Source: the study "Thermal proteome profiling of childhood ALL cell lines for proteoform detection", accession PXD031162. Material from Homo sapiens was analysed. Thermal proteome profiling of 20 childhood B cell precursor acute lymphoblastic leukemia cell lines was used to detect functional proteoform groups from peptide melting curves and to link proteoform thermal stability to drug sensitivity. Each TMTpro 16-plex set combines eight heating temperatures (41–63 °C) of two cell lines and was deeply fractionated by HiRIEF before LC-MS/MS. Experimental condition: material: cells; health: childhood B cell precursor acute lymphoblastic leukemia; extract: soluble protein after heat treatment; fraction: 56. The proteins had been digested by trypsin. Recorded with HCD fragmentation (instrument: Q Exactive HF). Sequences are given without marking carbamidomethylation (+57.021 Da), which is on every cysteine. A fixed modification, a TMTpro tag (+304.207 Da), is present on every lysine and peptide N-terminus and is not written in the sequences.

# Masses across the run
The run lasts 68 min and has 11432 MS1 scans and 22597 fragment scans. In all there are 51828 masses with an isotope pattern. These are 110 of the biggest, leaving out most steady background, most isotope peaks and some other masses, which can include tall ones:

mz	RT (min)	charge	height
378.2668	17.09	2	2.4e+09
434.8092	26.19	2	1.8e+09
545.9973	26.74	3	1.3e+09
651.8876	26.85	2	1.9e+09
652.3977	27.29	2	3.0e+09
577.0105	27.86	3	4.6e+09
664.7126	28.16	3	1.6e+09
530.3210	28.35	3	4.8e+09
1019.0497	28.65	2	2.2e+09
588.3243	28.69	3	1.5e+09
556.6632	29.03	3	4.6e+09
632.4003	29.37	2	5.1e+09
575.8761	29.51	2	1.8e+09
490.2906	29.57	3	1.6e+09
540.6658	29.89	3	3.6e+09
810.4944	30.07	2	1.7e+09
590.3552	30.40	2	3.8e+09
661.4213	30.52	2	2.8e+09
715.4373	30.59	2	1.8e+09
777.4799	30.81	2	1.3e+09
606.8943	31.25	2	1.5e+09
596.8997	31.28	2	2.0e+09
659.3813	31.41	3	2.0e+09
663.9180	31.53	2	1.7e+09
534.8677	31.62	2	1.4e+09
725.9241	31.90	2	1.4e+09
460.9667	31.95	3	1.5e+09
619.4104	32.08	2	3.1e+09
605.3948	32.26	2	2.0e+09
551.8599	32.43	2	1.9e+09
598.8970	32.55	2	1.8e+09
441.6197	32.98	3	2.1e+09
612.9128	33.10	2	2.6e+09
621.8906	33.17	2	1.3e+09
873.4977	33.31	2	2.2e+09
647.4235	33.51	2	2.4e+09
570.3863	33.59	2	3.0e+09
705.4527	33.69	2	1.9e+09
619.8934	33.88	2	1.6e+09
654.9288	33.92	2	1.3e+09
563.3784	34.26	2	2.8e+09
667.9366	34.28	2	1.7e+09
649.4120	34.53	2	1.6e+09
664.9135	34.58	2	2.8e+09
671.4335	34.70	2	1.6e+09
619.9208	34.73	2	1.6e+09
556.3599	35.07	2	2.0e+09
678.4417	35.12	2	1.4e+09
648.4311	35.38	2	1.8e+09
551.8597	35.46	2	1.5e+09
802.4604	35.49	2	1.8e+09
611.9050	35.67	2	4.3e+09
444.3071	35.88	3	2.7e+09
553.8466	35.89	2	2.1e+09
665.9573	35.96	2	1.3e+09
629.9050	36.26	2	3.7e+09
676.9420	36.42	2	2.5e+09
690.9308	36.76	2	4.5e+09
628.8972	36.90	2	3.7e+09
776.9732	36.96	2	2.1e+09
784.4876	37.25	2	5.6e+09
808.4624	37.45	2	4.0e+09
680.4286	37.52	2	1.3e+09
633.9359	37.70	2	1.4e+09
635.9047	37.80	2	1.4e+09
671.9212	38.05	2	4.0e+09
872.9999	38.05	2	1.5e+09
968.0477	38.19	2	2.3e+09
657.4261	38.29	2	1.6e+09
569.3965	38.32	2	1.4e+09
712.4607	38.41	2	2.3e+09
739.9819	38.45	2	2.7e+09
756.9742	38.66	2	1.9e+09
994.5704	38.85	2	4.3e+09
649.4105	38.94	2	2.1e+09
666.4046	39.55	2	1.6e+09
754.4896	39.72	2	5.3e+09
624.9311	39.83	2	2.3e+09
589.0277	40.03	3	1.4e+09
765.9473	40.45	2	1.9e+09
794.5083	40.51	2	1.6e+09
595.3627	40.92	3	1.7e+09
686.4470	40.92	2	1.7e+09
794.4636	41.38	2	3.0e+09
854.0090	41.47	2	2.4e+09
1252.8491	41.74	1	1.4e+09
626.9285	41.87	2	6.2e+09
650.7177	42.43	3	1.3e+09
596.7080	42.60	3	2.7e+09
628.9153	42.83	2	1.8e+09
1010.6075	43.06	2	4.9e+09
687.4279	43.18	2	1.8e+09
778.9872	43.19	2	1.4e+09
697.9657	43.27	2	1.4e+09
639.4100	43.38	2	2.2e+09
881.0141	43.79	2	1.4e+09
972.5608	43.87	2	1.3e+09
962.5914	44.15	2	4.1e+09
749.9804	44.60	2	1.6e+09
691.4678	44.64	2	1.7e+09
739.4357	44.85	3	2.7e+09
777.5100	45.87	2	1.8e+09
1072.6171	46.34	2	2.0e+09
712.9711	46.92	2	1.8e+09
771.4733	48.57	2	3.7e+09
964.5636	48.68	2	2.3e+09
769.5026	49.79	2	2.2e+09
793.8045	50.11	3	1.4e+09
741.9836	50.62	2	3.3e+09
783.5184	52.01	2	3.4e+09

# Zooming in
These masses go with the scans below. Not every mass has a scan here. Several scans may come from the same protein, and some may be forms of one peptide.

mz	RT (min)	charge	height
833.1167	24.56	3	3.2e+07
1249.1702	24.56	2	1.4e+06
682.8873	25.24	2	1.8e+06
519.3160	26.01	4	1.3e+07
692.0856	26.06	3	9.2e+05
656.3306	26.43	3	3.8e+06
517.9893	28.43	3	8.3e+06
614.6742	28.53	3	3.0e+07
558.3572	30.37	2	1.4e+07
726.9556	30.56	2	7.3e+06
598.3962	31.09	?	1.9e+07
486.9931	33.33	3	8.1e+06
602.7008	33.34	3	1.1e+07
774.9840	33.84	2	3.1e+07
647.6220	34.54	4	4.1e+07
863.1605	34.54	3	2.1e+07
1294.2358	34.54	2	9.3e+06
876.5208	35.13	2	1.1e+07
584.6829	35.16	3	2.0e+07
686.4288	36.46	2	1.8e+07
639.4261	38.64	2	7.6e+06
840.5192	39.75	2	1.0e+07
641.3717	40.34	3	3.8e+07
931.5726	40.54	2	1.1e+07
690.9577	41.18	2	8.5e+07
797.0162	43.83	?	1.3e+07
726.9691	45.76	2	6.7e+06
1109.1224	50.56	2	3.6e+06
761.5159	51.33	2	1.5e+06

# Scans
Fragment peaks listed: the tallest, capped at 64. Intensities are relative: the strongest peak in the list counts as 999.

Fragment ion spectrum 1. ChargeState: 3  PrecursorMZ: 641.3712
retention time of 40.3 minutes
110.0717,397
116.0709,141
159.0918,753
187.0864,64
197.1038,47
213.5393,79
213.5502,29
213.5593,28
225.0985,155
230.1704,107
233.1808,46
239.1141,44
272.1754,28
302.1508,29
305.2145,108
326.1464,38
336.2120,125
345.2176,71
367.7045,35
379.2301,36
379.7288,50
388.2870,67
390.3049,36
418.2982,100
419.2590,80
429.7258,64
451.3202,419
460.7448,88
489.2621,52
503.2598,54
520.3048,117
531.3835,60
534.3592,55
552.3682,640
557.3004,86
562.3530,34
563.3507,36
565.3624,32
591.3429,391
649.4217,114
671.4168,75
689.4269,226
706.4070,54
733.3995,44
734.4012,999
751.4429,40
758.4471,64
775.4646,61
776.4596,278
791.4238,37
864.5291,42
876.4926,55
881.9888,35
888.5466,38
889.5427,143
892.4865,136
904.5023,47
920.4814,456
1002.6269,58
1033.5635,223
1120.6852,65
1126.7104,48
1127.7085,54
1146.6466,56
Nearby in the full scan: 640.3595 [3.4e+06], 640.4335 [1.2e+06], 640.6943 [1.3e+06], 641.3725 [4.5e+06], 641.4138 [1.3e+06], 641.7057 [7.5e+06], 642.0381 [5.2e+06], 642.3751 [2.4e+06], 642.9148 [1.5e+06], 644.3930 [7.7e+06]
Call: NTAE[Methyl]WLLSHTK
Match confidence: 90%
From: Purine nucleoside phosphorylase (PNP, P00491)
Labelled peaks:
110.0717 immonium H
159.0918 immonium W
197.1038 internal SH-CO
225.0985 internal SH
239.1141 internal HT
305.2145 whole tag
326.1464 internal SHT
336.2120 y3-H2O++
345.2176 y3++
379.7288 y4-H2O++
419.2590 b1+
451.3202 y1+
520.3048 b2+
534.3592 y2-H2O+
552.3682 y2+
563.3507 a3+
591.3429 b3+
671.4168 y3-H2O+
689.4269 y3+
706.4070 a4+
734.4012 b4+
758.4471 y4-H2O+
776.4596 y4+
889.5427 y5+
892.4865 a5+
920.4814 b5+
1002.6269 y6+
1033.5635 b6+
1146.6466 b7+

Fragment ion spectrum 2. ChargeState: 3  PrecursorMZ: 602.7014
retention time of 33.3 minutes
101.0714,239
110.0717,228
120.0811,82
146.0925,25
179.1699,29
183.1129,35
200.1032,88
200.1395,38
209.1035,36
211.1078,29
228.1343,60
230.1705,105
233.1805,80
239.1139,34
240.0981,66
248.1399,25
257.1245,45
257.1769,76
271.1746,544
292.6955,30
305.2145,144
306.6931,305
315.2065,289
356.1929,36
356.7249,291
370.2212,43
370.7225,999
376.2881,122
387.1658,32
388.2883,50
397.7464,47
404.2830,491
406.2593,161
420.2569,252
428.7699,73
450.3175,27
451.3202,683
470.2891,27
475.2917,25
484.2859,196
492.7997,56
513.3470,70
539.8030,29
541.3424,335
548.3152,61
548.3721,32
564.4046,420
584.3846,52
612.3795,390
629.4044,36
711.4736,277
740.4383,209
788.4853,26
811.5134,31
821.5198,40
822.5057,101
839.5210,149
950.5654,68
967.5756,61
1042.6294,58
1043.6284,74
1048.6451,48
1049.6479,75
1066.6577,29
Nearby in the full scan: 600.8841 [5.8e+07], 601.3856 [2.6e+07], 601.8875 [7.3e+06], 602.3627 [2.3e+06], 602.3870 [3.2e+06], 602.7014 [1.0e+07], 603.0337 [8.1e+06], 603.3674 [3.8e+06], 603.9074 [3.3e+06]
Call: VHAQVQQFLK
Match confidence: 99%
From: WASH complex subunit 5 (WASHC5, Q12768)
Labelled peaks:
101.0714 immonium Q
110.0717 immonium H
120.0811 immonium F
200.1032 internal AQ
200.1395 internal QV-CO
209.1035 internal HA
228.1343 internal QV
257.1245 internal QQ
271.1746 b2++
305.2145 whole tag
306.6931 b3++
356.1929 internal QVQ
370.7225 b4++
376.2881 a1+
404.2830 b1+
420.2569 b5++
451.3202 y1+
484.2859 b6++
513.3470 a2+
539.8030 b7-NH3++
541.3424 b2+
548.3152 b7++
564.4046 y2+
584.3846 a3+
612.3795 b3+
711.4736 y3+
740.4383 b4+
821.5198 y4-H2O+
822.5057 y4-NH3+
950.5654 y5-NH3+
1066.6577 y6+

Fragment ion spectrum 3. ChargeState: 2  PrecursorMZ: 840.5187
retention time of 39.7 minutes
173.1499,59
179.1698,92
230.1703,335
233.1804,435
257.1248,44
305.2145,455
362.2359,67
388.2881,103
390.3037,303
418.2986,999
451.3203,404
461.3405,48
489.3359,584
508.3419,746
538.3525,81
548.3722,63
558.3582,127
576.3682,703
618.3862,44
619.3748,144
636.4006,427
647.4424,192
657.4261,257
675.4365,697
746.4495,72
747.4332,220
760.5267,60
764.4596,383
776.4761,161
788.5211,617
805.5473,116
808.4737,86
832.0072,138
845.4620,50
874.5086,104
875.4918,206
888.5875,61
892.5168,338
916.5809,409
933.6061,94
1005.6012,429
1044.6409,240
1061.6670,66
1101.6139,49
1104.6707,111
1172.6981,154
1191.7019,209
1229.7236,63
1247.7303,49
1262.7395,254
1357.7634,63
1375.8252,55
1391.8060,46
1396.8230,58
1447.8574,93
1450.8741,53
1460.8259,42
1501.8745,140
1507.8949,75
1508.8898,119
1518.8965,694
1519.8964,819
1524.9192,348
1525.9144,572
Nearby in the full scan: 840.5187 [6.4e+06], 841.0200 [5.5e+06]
Call: LASVLQQQGK
Match confidence: 99%
From: UDP-N-acetylglucosamine--peptide N-acetylglucosaminyltransferase 110 kDa subunit (OGT, O15294)
Labelled peaks:
257.1248 internal QQ
305.2145 whole tag
390.3037 a1+
418.2986 b1+
451.3203 y1+
461.3405 a2+
489.3359 b2+
508.3419 y2+
548.3722 a3+
558.3582 b3-H2O+
576.3682 b3+
618.3862 y3-H2O+
619.3748 y3-NH3+
636.4006 y3+
647.4424 a4+
657.4261 b4-H2O+
675.4365 b4+
746.4495 y4-H2O+
747.4332 y4-NH3+
760.5267 a5+
764.4596 y4+
788.5211 b5+
832.0072 prec-NH3++
875.4918 y5-NH3+
888.5875 a6+
892.5168 y5+
916.5809 b6+
1005.6012 y6+
1044.6409 b7+
1104.6707 y7+
1172.6981 b8+
1191.7019 y8+
1229.7236 b9+
1262.7395 y9+

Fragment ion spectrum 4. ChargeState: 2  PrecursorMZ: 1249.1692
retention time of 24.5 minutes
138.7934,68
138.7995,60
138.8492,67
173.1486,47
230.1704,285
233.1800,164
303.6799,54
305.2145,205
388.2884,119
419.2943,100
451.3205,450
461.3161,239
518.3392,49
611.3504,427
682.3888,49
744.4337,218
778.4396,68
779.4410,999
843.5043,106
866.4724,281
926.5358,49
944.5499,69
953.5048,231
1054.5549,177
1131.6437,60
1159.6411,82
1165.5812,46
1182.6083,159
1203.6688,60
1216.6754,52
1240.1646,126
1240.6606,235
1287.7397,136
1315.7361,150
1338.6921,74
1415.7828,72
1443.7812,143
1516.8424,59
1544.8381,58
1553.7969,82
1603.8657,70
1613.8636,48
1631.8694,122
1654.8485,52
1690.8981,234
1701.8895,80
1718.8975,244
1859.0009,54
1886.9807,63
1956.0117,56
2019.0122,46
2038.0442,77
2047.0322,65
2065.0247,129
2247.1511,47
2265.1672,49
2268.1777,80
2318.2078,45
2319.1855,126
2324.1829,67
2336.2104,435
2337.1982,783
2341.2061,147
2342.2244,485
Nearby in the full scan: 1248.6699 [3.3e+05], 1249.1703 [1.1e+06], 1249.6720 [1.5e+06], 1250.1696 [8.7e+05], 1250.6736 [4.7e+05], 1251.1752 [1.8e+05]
Call: RGPEVTSQGVQTSSPACK
Match confidence: 99%
From: Ataxin-2 (ATXN2, Q99700)
Labelled peaks:
305.2145 whole tag
451.3205 y1+
461.3161 b1+
518.3392 b2+
611.3504 y2+
682.3888 y3+
744.4337 b4+
779.4410 y4+
843.5043 b5+
866.4724 y5+
926.5358 b6-H2O+
944.5499 b6+
953.5048 y6+
1054.5549 y7+
1131.6437 a8+
1159.6411 b8+
1165.5812 y8-NH3+
1182.6083 y8+
1216.6754 b9+
1240.1646 prec-H2O++
1240.6606 prec-NH3++
1287.7397 a10+
1315.7361 b10+
1338.6921 y10+
1443.7812 b11+
1516.8424 a12+
1544.8381 b12+
1553.7969 y12+
1603.8657 a13+
1613.8636 b13-H2O+
1631.8694 b13+
1654.8485 y13+
1690.8981 a14+
1701.8895 b14-NH3+
1718.8975 b14+
1859.0009 a16+
1886.9807 b16+
2019.0122 y17-H2O+
2047.0322 b17+

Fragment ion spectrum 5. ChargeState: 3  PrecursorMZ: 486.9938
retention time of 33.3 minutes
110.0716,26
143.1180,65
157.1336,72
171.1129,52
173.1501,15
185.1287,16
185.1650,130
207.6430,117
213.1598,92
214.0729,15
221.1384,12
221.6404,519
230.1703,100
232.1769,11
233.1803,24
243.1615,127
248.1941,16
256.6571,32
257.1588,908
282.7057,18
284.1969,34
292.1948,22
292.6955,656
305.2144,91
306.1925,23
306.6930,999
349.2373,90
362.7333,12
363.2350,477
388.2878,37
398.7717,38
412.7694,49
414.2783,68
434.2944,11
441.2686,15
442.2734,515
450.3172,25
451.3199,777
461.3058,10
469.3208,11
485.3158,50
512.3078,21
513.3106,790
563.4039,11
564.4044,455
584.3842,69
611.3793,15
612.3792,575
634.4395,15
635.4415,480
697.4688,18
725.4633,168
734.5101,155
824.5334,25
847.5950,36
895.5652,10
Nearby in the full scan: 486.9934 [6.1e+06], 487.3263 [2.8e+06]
Call: HAVLVALK
Match confidence: 99%
From: Proteasome subunit alpha type-1 (PSMA1, P25786)
Labelled peaks:
110.0716 immonium H
143.1180 internal AV-CO
157.1336 internal AL-CO
171.1129 internal AV
185.1287 internal AL
185.1650 internal VL-CO
213.1598 internal VL
221.6404 b1++
257.1588 b2++
282.7057 y2++
284.1969 internal AVL
305.2144 whole tag
306.6930 b3++
363.2350 b4++
412.7694 b5++
414.2783 a1+
434.2944 y1-NH3+
442.2734 b1+
451.3199 y1+
485.3158 a2+
513.3106 b2+
564.4044 y2+
584.3842 a3+
612.3792 b3+
635.4415 y3+
697.4688 a4+
725.4633 b4+
734.5101 y4+
824.5334 b5+
847.5950 y5+
895.5652 b6+

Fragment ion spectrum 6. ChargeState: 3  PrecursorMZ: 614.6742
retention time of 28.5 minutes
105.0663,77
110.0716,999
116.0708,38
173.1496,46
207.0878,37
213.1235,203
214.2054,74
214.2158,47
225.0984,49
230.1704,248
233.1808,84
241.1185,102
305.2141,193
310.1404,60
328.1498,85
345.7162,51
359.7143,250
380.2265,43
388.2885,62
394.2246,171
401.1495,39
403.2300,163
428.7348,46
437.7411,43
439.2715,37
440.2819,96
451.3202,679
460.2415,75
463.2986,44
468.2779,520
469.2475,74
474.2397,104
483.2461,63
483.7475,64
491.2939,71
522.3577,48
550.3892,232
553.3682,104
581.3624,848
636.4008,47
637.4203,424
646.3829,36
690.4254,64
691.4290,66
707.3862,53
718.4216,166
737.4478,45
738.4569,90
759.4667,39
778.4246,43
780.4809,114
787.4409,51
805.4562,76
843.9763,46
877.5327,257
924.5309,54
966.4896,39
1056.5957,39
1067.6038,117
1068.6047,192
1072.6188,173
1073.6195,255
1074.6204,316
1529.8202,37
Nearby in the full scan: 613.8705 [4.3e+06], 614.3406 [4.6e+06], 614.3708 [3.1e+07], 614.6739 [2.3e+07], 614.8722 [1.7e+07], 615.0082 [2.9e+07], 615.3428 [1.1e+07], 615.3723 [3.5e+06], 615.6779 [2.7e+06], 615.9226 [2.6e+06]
Call: YLHSCPE[Methyl]SVK
Match confidence: 90%
From: 5'-nucleotidase domain-containing protein 1 (NT5DC1, Q5TFE4)
Labelled peaks:
110.0716 immonium H
207.0878 internal HS-H2O
213.1235 internal PE[Methyl]-CO
225.0984 internal HS
241.1185 internal PE[Methyl]
305.2141 whole tag
310.1404 internal PE[Methyl]S-H2O
328.1498 internal PE[Methyl]S
359.7143 b3++
394.2246 b4-H2O++
401.1495 internal CPE[Methyl]
403.2300 b4++
439.2715 y5++
440.2819 a1+
451.3202 y1+
468.2779 b1+
474.2397 b5-H2O++
483.2461 b5++
483.7475 b5++ isotope
550.3892 y2+
553.3682 a2+
581.3624 b2+
637.4203 y3+
690.4254 a3+
718.4216 b3+
780.4809 y4+
787.4409 b4-H2O+
805.4562 b4+
877.5327 y5+

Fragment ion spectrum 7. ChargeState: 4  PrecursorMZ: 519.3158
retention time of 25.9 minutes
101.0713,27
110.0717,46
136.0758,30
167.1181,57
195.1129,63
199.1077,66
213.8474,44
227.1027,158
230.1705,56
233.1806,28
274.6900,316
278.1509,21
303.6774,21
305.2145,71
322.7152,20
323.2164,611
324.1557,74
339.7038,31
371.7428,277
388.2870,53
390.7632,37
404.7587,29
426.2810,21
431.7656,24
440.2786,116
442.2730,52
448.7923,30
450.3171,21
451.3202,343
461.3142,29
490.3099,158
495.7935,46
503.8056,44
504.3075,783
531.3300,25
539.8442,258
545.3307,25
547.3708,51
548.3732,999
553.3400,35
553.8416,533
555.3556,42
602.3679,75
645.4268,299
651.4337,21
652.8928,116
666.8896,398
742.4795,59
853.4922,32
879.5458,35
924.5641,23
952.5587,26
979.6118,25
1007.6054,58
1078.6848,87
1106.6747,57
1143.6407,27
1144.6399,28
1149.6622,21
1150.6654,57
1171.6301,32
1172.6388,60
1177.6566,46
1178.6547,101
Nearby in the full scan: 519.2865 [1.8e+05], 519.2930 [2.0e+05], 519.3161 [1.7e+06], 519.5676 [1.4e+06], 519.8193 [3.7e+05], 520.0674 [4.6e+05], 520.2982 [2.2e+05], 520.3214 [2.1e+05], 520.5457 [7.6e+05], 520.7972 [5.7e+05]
Call: RPHIAQVPEPPPK
Match confidence: 99%
From: Zinc fingers and homeoboxes protein 2 (ZHX2, Q9Y6X8)
Labelled peaks:
101.0713 immonium Q
110.0717 immonium H
167.1181 internal PP-CO
195.1129 internal PP
199.1077 internal PE-CO
227.1027 internal PE
274.6900 y2++
305.2145 whole tag
323.2164 y3++
324.1557 internal PEP
339.7038 b3-NH3++
371.7428 y4++
404.7587 b4++
431.7656 b5-NH3++
440.2786 b5++
451.3202 y1+
461.3142 b1+
495.7935 b6-NH3++
504.3075 b6++
545.3307 b7-NH3++
548.3732 y2+
553.8416 b7++
602.3679 b8++
645.4268 y3+
666.8896 b9++
742.4795 y4+
879.5458 b5+
979.6118 a6+
1007.6054 b6+
1078.6848 a7+
1106.6747 b7+

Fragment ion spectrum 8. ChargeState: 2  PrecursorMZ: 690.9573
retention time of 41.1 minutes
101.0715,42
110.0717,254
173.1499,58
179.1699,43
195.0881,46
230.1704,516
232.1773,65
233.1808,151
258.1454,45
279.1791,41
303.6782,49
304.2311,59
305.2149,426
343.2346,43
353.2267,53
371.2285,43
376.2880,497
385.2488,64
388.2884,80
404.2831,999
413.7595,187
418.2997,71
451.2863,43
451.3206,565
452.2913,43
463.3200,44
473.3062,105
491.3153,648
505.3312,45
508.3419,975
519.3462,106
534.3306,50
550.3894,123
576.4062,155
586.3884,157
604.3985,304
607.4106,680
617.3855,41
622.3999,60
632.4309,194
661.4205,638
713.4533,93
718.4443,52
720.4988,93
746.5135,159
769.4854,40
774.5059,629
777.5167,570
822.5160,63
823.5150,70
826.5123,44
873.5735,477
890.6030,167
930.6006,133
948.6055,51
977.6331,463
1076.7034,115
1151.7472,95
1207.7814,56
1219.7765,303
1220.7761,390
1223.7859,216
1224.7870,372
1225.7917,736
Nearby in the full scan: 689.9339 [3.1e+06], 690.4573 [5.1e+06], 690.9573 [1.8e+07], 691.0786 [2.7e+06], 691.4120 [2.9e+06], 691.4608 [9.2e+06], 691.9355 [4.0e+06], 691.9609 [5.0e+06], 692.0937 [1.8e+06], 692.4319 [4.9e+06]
Call: VSIGIVGK
Match confidence: 99%
From: Proteasome subunit alpha type-1 (PSMA1, P25786)
Labelled peaks:
258.1454 internal SIG
305.2149 whole tag
371.2285 internal SIGI
376.2880 a1+
404.2831 b1+
451.3206 y1+
463.3200 a2+
473.3062 b2-H2O+
491.3153 b2+
508.3419 y2+
576.4062 a3+
586.3884 b3-H2O+
604.3985 b3+
607.4106 y3+
661.4205 b4+
720.4988 y4+
746.5135 a5+
774.5059 b5+
777.5167 y5+
873.5735 b6+
890.6030 y6+
930.6006 b7+
977.6331 y7+

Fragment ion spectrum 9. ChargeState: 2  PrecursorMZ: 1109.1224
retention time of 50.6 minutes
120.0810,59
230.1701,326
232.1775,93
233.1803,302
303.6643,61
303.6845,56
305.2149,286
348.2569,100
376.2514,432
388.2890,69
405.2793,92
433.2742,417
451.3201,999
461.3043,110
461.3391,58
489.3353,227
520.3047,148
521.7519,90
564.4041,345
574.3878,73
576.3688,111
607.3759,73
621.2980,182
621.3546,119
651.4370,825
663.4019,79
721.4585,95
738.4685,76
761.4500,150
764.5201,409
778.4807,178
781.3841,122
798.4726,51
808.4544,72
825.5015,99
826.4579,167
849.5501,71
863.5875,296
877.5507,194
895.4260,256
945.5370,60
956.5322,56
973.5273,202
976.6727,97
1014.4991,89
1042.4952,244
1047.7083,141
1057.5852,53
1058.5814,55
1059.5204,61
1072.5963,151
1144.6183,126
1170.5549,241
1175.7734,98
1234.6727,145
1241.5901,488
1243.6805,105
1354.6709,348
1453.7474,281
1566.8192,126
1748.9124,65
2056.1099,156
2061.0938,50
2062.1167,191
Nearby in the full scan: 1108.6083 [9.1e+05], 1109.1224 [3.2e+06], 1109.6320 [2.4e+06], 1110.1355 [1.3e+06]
Call: QSTCNFQAIVISLK
Match confidence: 90%
From: Structural maintenance of chromosomes protein 1A (SMC1A, Q14683)
Labelled peaks:
120.0810 immonium F
305.2149 whole tag
405.2793 a1+
433.2742 b1+
451.3201 y1+
520.3047 b2+
564.4041 y2+
621.3546 b3+
651.4370 y3+
764.5201 y4+
781.3841 b4+
863.5875 y5+
895.4260 b5+
976.6727 y6+
1014.4991 a6+
1042.4952 b6+
1047.7083 y7+
1170.5549 b7+
1175.7734 y8+
1241.5901 b8+
1354.6709 b9+
1453.7474 b10+
1566.8192 b11+

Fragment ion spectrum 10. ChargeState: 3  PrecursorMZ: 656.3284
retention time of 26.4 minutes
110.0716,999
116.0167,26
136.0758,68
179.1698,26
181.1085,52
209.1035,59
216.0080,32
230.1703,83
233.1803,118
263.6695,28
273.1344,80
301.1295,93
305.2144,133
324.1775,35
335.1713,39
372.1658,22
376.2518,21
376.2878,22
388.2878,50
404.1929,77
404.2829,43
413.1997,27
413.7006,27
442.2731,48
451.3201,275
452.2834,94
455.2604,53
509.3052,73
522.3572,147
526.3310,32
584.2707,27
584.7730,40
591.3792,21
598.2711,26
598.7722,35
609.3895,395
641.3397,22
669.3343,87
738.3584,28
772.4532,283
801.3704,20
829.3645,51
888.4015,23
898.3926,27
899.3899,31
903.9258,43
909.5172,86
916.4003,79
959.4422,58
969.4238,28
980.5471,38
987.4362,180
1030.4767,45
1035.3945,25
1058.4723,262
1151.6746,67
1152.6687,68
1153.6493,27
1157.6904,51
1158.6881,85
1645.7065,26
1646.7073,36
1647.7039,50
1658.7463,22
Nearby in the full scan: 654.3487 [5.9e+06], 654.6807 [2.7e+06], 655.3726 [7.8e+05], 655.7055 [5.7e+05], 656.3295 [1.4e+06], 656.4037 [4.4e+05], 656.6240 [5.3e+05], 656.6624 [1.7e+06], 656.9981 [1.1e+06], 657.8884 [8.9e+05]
Call: FGCCSAAHYSAK
Match confidence: 99%
From: Diacylglycerol lipase-beta (DAGLB, Q8NCG7)
Labelled peaks:
110.0716 immonium H
136.0758 immonium Y
181.1085 internal AH-CO
209.1035 internal AH
273.1344 internal HY-CO
301.1295 internal HY
305.2144 whole tag
372.1658 internal AHY
451.3201 y1+
452.2834 b1+
455.2604 y5++
509.3052 b2+
522.3572 y2+
591.3792 y3-H2O+
598.2711 b8++
598.7722 b8++ isotope
609.3895 y3+
641.3397 a3+
669.3343 b3+
772.4532 y4+
801.3704 a4+
829.3645 b4+
888.4015 a5+
898.3926 b5-H2O+
909.5172 y5+
916.4003 b5+
959.4422 a6+
969.4238 b6-H2O+
980.5471 y6+
987.4362 b6+
1030.4767 a7+
1058.4723 b7+

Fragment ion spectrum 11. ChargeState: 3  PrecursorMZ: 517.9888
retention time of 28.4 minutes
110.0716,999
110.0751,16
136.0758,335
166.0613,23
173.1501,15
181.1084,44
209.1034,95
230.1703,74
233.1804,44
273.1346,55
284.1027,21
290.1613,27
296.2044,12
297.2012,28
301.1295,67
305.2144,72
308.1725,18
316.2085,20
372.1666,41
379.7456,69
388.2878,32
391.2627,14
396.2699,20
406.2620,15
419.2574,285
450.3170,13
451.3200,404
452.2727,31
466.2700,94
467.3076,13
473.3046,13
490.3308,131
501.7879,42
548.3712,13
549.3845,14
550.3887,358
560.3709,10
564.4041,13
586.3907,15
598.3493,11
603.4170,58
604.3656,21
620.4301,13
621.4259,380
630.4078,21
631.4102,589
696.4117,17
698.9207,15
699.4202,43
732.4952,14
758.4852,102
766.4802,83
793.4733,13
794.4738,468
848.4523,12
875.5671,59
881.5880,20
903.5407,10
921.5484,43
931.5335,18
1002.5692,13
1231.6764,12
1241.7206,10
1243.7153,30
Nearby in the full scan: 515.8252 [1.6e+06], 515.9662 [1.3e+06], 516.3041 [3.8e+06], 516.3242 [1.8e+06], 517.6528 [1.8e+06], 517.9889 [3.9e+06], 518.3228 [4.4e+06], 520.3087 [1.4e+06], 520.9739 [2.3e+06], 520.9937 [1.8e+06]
Call: NVIYHAVK
Match confidence: 99%
From: Lysine-specific demethylase 3A (KDM3A, Q9Y4C1)
Labelled peaks:
110.0716 immonium H
136.0758 immonium Y
181.1084 internal HA-CO
209.1034 internal HA
273.1346 internal YH-CO
301.1295 internal YH
305.2144 whole tag
308.1725 internal HAV
372.1666 internal YHA
379.7456 y4++
391.2627 a1+
419.2574 b1+
451.3200 y1+
466.2700 b5++
490.3308 a2+
501.7879 b6++
550.3887 y2+
603.4170 a3+
621.4259 y3+
631.4102 b3+
758.4852 y4+
766.4802 a4+
794.4738 b4+
903.5407 a5+
921.5484 y5+
931.5335 b5+
1002.5692 b6+

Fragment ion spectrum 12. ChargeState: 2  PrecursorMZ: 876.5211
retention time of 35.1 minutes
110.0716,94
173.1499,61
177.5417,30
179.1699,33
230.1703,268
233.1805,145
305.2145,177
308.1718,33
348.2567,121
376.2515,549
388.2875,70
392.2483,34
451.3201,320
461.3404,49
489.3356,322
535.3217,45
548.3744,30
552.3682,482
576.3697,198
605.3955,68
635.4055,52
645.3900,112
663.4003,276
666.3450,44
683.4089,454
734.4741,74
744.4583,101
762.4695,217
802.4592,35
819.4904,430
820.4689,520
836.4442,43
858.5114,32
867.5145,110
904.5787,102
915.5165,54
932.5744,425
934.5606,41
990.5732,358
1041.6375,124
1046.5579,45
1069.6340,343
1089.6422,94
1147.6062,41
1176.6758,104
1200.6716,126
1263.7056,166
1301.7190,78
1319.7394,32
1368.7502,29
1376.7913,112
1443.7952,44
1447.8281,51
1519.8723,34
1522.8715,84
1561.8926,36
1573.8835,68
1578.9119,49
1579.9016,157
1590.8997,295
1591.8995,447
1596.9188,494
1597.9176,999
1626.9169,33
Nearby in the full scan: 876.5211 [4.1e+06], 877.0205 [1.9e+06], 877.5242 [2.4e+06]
Call: ALSSVGLHMTK
Match confidence: 99%
From: Spliceosome associated factor 3, U4/U6 recycling protein (SART3, Q15020)
Labelled peaks:
110.0716 immonium H
305.2145 whole tag
308.1718 internal GLH
348.2567 a1+
376.2515 b1+
451.3201 y1+
461.3404 a2+
489.3356 b2+
535.3217 b8++
548.3744 a3+
552.3682 y2+
576.3697 b3+
635.4055 a4+
645.3900 b4-H2O+
663.4003 b4+
683.4089 y3+
734.4741 a5+
744.4583 b5-H2O+
762.4695 b5+
802.4592 y4-H2O+
819.4904 b6+
820.4689 y4+
867.5145 prec-H2O++
904.5787 a7+
932.5744 b7+
990.5732 y6+
1041.6375 a8+
1069.6340 b8+
1089.6422 y7+
1176.6758 y8+
1200.6716 b9+
1263.7056 y9+
1301.7190 b10+
1376.7913 y10+

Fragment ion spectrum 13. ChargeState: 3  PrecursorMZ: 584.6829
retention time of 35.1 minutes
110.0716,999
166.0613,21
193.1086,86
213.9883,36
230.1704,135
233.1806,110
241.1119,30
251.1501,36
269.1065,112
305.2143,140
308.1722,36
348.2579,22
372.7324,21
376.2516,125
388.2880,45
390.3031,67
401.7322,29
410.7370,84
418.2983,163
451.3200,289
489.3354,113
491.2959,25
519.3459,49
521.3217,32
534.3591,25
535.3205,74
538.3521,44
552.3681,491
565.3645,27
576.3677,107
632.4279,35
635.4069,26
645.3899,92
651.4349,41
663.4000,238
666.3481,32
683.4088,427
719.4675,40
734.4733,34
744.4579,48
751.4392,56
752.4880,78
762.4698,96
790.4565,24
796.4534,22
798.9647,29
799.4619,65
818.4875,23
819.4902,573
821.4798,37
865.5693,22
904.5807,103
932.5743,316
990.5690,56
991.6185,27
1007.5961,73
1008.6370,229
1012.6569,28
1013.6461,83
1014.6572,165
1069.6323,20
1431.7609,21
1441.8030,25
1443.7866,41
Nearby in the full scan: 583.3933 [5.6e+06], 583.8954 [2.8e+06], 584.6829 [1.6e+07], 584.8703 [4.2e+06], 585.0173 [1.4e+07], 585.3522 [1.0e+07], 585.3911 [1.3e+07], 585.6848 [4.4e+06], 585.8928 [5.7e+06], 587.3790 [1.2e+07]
Same neutral mass as scan 12, at another charge and at about the same time. Shared peaks include scan 12's b6+, b7+, b8+, b8++, y1+, y2+, y3+ and y6+.
Call: ALSSVGLHMTK
Match confidence: 99%
From: Spliceosome associated factor 3, U4/U6 recycling protein (SART3, Q15020)
Labelled peaks:
110.0716 immonium H
241.1119 internal HM-CO
251.1501 internal LH
269.1065 internal HM
305.2143 whole tag
308.1722 internal GLH
348.2579 a1+
376.2516 b1+
401.7322 y4-H2O++
410.7370 y4++
451.3200 y1+
489.3354 b2+
534.3591 y2-H2O+
535.3205 b8++
552.3681 y2+
576.3677 b3+
635.4069 a4+
645.3899 b4-H2O+
663.4000 b4+
683.4088 y3+
734.4733 a5+
744.4579 b5-H2O+
762.4698 b5+
819.4902 b6+
904.5807 a7+
932.5743 b7+
990.5690 y6+
1069.6323 b8+

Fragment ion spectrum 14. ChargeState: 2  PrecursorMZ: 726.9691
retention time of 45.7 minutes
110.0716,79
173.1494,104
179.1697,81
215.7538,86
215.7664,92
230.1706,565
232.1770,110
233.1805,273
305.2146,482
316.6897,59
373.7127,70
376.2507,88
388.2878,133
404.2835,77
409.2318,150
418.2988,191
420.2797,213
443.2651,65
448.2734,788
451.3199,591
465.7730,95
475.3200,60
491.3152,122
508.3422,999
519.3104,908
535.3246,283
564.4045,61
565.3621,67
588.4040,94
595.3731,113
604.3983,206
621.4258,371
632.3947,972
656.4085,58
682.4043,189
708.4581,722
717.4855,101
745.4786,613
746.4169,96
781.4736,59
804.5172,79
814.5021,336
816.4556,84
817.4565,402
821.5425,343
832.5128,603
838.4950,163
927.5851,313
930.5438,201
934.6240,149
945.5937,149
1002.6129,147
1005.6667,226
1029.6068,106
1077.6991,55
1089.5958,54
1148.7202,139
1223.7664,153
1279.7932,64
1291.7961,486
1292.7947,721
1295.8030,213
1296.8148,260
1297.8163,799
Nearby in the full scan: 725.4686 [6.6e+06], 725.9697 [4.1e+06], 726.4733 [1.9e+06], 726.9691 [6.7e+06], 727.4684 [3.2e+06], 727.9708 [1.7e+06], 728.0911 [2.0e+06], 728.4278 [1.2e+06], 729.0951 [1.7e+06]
Call: E[Methyl]ALLSIGK
Match confidence: 90%
From: Protein FAM136A (FAM136A, Q96C01)
Labelled peaks:
305.2146 whole tag
420.2797 a1+
448.2734 b1+
451.3199 y1+
491.3152 a2+
508.3422 y2+
519.3104 b2+
604.3983 a3+
621.4258 y3+
632.3947 b3+
708.4581 y4+
717.4855 a4+
745.4786 b4+
804.5172 y5-NH3+
814.5021 b5-H2O+
821.5425 y5+
832.5128 b5+
927.5851 b6-H2O+
934.6240 y6+
945.5937 b6+
1002.6129 b7+
1005.6667 y7+

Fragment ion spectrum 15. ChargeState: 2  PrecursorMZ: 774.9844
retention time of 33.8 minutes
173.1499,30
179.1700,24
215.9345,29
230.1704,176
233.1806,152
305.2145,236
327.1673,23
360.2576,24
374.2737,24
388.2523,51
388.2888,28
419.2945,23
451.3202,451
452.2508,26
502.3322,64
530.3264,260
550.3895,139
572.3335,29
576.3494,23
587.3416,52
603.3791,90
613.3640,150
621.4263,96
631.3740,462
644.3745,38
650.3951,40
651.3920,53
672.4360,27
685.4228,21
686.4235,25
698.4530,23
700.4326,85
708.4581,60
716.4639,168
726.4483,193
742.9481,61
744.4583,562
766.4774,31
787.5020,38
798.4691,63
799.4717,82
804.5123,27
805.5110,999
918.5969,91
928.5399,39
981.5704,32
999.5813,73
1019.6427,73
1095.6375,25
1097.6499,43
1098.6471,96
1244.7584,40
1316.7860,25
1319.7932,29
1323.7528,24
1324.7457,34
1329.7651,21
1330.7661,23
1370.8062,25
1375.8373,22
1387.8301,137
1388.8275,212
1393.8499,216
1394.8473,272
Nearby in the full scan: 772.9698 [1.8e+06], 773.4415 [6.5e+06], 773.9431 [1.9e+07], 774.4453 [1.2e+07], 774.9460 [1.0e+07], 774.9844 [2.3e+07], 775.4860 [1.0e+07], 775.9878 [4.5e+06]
Call: PQTLPSAVK
Match confidence: 99%
From: Nuclear inhibitor of protein phosphatase 1 (PPP1R8, Q12972)
Labelled peaks:
305.2145 whole tag
374.2737 a1+
451.3202 y1+
502.3322 a2+
530.3264 b2+
550.3895 y2+
603.3791 a3+
613.3640 b3-H2O+
621.4263 y3+
631.3740 b3+
708.4581 y4+
716.4639 a4+
726.4483 b4-H2O+
744.4583 b4+
766.4774 prec-NH3++
787.5020 y5-H2O+
805.5110 y5+
918.5969 y6+
928.5399 b6+
981.5704 b7-H2O+
999.5813 b7+
1019.6427 y7+
1098.6471 b8+

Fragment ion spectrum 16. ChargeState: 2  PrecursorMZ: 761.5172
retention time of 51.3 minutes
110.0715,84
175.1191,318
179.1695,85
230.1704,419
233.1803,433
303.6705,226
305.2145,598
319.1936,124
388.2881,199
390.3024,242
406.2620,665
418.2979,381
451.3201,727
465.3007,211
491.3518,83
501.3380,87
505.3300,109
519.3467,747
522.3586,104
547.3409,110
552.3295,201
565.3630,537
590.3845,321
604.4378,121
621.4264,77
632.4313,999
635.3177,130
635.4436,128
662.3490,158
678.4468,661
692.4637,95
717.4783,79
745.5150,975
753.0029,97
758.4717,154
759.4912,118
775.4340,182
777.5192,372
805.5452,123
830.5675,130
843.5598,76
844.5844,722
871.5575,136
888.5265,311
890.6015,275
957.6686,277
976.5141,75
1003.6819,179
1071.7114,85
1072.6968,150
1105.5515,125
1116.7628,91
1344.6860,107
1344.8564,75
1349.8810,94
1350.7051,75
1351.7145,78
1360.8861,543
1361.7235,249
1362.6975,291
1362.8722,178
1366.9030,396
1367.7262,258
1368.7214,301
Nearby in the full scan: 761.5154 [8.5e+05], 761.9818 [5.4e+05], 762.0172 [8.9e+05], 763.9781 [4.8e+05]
Call: TLLLVLNK
Match confidence: 99%
From: Sacsin (SACS, Q9NZJ4) (or a close relative)
Labelled peaks:
305.2145 whole tag
406.2620 b1+
451.3201 y1+
491.3518 a2+
501.3380 b2-H2O+
519.3467 b2+
565.3630 y2+
604.4378 a3+
632.4313 b3+
678.4468 y3+
745.5150 b4+
753.0029 prec-NH3++
777.5192 y4+
844.5844 b5+
890.6015 y5+
957.6686 b6+
1003.6819 y6+
1071.7114 b7+
1116.7628 y7+

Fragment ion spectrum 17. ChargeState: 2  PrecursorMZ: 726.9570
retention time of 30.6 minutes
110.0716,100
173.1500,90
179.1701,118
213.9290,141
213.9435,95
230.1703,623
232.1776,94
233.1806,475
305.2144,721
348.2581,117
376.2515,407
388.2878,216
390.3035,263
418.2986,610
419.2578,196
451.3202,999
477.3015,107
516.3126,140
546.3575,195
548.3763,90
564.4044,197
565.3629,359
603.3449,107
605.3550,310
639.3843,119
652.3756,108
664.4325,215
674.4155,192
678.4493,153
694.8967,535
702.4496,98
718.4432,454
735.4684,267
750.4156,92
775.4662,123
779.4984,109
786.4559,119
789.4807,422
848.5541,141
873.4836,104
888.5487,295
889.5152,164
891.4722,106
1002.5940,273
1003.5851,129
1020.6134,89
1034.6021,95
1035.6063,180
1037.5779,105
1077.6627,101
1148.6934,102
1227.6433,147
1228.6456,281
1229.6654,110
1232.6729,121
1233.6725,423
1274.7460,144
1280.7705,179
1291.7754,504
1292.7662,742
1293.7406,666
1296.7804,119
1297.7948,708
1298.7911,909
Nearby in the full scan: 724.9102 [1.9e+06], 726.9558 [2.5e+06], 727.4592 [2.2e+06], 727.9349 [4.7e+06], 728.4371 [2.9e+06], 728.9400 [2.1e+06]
Call: LQQTNLK
Match confidence: 98%
From: Sacsin (SACS, Q9NZJ4)
Labelled peaks:
305.2144 whole tag
390.3035 a1+
418.2986 b1+
451.3202 y1+
546.3575 b2+
564.4044 y2+
674.4155 b3+
678.4493 y3+
718.4432 prec-NH3++
775.4662 b4+
779.4984 y4+
889.5152 b5+
1002.5940 b6+
1035.6063 y6+

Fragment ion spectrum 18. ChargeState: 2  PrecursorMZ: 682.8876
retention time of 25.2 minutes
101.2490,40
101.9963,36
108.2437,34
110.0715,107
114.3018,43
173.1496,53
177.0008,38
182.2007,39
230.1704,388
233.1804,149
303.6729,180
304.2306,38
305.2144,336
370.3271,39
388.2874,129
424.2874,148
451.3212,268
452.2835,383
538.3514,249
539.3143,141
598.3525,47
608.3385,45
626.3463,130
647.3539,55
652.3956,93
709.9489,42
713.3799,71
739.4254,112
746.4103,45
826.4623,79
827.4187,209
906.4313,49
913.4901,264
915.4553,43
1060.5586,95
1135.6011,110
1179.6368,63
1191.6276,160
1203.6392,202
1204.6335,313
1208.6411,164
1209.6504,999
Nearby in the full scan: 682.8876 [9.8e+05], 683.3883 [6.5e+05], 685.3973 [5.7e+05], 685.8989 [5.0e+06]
Call: FSSSNSK
Match confidence: 99%
From: 5'-nucleotidase domain-containing protein 1 (NT5DC1, Q5TFE4)
Labelled peaks:
305.2144 whole tag
424.2874 a1+
451.3212 y1+
452.2835 b1+
538.3514 y2+
539.3143 b2+
598.3525 a3+
608.3385 b3-H2O+
626.3463 b3+
652.3956 y3+
713.3799 b4+
739.4254 y4+
826.4623 y5+
827.4187 b5+
913.4901 y6+

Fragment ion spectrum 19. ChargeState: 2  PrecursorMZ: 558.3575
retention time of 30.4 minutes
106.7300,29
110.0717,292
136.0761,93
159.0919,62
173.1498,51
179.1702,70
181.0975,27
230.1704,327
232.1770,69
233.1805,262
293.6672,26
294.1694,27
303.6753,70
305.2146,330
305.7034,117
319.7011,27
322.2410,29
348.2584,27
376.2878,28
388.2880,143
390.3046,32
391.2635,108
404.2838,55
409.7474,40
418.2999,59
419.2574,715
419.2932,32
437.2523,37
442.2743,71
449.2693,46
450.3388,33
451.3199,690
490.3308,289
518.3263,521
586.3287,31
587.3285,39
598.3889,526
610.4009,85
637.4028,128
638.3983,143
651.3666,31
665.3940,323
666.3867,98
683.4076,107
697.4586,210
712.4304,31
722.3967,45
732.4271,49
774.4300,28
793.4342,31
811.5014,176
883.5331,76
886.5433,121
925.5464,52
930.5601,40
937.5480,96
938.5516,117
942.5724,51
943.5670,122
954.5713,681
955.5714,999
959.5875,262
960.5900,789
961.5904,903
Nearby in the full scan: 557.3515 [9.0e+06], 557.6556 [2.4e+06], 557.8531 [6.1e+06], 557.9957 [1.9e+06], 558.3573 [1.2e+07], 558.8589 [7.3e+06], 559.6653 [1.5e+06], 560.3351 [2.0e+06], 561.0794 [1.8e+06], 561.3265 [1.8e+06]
Call: unidentified

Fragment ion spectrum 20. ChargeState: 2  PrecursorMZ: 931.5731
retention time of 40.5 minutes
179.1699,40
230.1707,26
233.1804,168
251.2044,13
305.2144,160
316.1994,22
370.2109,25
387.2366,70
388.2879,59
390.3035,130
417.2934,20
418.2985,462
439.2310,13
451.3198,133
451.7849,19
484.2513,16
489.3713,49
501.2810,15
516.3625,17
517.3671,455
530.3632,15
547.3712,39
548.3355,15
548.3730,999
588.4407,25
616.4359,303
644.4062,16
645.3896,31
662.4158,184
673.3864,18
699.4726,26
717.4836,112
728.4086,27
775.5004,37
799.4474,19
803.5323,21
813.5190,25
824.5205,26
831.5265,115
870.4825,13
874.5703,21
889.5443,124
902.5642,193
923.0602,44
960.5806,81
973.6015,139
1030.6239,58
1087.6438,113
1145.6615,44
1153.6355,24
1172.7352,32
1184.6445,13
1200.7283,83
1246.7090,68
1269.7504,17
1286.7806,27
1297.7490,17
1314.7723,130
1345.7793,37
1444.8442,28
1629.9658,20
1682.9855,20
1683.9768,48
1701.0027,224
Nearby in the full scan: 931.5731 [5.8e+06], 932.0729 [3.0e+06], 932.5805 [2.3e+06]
Call: LVVTNAAGGLNPK
Match confidence: 99%
From: Purine nucleoside phosphorylase (PNP, P00491)
Labelled peaks:
305.2144 whole tag
390.3035 a1+
418.2985 b1+
451.3198 y1+
489.3713 a2+
517.3671 b2+
530.3632 y2-H2O+
548.3730 y2+
588.4407 a3+
616.4359 b3+
644.4062 y3-H2O+
645.3896 y3-NH3+
662.4158 y3+
673.3864 y11++
699.4726 b4-H2O+
717.4836 b4+
775.5004 y4+
803.5323 a5+
813.5190 b5-H2O+
831.5265 b5+
874.5703 a6+
889.5443 y6+
902.5642 b6+
923.0602 prec-NH3++
960.5806 y7+
973.6015 b7+
1030.6239 b8+
1087.6438 b9+
1145.6615 y9+
1172.7352 a10+
1200.7283 b10+
1246.7090 y10+
1286.7806 a11+
1297.7490 b11-NH3+
1314.7723 b11+
1345.7793 y11+
1444.8442 y12+

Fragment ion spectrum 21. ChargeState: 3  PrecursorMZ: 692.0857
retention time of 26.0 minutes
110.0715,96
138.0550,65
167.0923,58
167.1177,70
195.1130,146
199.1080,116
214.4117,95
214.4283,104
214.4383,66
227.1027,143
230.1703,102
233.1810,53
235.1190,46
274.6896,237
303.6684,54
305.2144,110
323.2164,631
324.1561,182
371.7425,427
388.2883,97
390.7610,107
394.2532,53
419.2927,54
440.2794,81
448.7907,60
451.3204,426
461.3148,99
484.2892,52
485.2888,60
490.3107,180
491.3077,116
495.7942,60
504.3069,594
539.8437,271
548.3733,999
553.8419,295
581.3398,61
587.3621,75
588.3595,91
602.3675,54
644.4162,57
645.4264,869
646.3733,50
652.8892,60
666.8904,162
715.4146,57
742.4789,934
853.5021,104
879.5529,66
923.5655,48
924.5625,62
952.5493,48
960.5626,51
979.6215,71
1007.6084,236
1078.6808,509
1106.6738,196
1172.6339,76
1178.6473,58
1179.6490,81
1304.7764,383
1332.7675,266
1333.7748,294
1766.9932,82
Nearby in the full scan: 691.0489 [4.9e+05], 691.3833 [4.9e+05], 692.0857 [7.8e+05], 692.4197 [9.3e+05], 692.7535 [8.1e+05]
Same neutral mass as scan 7, in a different charge state and at about the same time. Shared peaks include scan 7's b9++, y1+, y2+, y2++, y3+, y3++, y4+ and y4++.
Call: RPHIAQVPEPPPK
Match confidence: 99%
From: Zinc fingers and homeoboxes protein 2 (ZHX2, Q9Y6X8)
Labelled peaks:
110.0715 immonium H
167.1177 internal PP-CO
195.1130 internal PP
199.1080 internal PE-CO
227.1027 internal PE
235.1190 internal PH
274.6896 y2++
305.2144 whole tag
323.2164 y3++
324.1561 internal PEP
371.7425 y4++
440.2794 b5++
451.3204 y1+
461.3148 b1+
495.7942 b6-NH3++
504.3069 b6++
548.3733 y2+
553.8419 b7++
602.3675 b8++
645.4264 y3+
666.8904 b9++
715.4146 b10++
742.4789 y4+
879.5529 b5+
1007.6084 b6+
1078.6808 a7+
1106.6738 b7+
1304.7764 a9+
1332.7675 b9+
1333.7748 b9+ isotope

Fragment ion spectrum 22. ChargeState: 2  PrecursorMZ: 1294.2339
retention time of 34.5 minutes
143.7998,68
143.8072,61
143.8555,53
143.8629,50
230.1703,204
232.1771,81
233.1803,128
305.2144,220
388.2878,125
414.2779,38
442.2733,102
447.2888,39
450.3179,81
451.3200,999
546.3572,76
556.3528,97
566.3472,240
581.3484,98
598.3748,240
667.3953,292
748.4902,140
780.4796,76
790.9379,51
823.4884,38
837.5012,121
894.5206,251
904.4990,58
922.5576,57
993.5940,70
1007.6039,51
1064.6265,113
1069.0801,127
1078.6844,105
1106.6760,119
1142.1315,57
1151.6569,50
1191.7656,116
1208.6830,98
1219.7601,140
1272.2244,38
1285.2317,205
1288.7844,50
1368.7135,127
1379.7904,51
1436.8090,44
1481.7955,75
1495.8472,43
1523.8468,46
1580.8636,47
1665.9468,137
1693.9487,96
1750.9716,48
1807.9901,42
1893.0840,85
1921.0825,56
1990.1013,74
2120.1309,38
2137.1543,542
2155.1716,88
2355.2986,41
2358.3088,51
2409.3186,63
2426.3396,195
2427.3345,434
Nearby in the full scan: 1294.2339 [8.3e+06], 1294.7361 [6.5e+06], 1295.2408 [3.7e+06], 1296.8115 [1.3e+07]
Call: HRPQVAIICGSGLGGLTDK
Match confidence: 99%
From: Purine nucleoside phosphorylase (PNP, P00491)
Labelled peaks:
305.2144 whole tag
414.2779 a1+
442.2733 b1+
451.3200 y1+
566.3472 y2+
581.3484 b2-NH3+
598.3748 b2+
667.3953 y3+
780.4796 y4+
790.9379 b12++
823.4884 b4+
837.5012 y5+
894.5206 y6+
904.4990 b15++
922.5576 b5+
993.5940 b6+
1007.6039 y7+
1064.6265 y8+
1069.0801 b18++
1078.6844 a7+
1106.6760 b7+
1151.6569 y9+
1191.7656 a8+
1208.6830 y10+
1219.7601 b8+
1285.2317 prec-H2O++
1368.7135 y11+
1379.7904 b9+
1436.8090 b10+
1481.7955 y12+
1495.8472 a11+
1523.8468 b11+
1580.8636 b12+
1665.9468 a13+
1693.9487 b13+
1750.9716 b14+
1807.9901 b15+
1893.0840 a16+
1921.0825 b16+
1990.1013 y17+
2120.1309 b18-NH3+
2137.1543 b18+

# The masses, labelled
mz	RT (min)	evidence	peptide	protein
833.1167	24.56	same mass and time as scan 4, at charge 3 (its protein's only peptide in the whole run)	RGPEVTSQGVQTSSPACK	ATXN2 (rests on one peptide)
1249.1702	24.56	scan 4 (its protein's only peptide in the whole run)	RGPEVTSQGVQTSSPACK	ATXN2 (rests on one peptide)
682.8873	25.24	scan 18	FSSSNSK	NT5DC1
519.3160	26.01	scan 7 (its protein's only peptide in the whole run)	RPHIAQVPEPPPK	ZHX2 (rests on one peptide)
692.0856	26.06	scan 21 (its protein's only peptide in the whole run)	RPHIAQVPEPPPK	ZHX2 (rests on one peptide)
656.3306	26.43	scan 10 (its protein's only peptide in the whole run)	FGCCSAAHYSAK	DAGLB (rests on one peptide)
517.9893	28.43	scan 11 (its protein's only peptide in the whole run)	NVIYHAVK	KDM3A (rests on one peptide)
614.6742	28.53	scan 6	YLHSCPE[Methyl]SVK	NT5DC1
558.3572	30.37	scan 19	unknown	-
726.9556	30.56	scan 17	LQQTNLK	SACS
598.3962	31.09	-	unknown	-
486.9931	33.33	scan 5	HAVLVALK	PSMA1
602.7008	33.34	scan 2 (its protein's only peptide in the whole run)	VHAQVQQFLK	WASHC5 (rests on one peptide)
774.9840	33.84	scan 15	PQTLPSAVK	PPP1R8
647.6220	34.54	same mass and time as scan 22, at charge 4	HRPQVAIICGSGLGGLTDK	PNP
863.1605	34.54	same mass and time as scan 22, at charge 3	HRPQVAIICGSGLGGLTDK	PNP
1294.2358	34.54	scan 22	HRPQVAIICGSGLGGLTDK	PNP
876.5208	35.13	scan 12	ALSSVGLHMTK	SART3
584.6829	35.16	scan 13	ALSSVGLHMTK	SART3
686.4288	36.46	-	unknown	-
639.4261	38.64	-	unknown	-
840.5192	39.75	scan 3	LASVLQQQGK	OGT
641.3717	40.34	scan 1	NTAE[Methyl]WLLSHTK	PNP
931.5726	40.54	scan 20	LVVTNAAGGLNPK	PNP
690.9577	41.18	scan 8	VSIGIVGK	PSMA1
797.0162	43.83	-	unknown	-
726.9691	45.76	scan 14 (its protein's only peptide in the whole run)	E[Methyl]ALLSIGK	FAM136A (rests on one peptide)
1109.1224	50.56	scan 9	QSTCNFQAIVISLK	SMC1A
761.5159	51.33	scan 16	TLLLVLNK	SACS (or a close relative)

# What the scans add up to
- Scans 1, 20 and 22: 3 peptides of Purine nucleoside phosphorylase (PNP, P00491). These scans cover residues 12-41 and 111-123 of its 289 residues.
- Scans 5 and 8: 2 peptides of Proteasome subunit alpha type-1 (PSMA1, P25786). These scans cover residues 43-50 and 210-217 of its 263 residues.
- Scans 6 and 18: 2 peptides of 5'-nucleotidase domain-containing protein 1 (NT5DC1, Q5TFE4). These scans cover residues 193-202 and 428-434 of its 455 residues.
- Scans 16 and 17: 2 peptides of Sacsin (SACS, Q9NZJ4). These scans cover residues 1130-1137 and 3121-3127 of its 4579 residues. 1 of the peptides could also come from a close relative.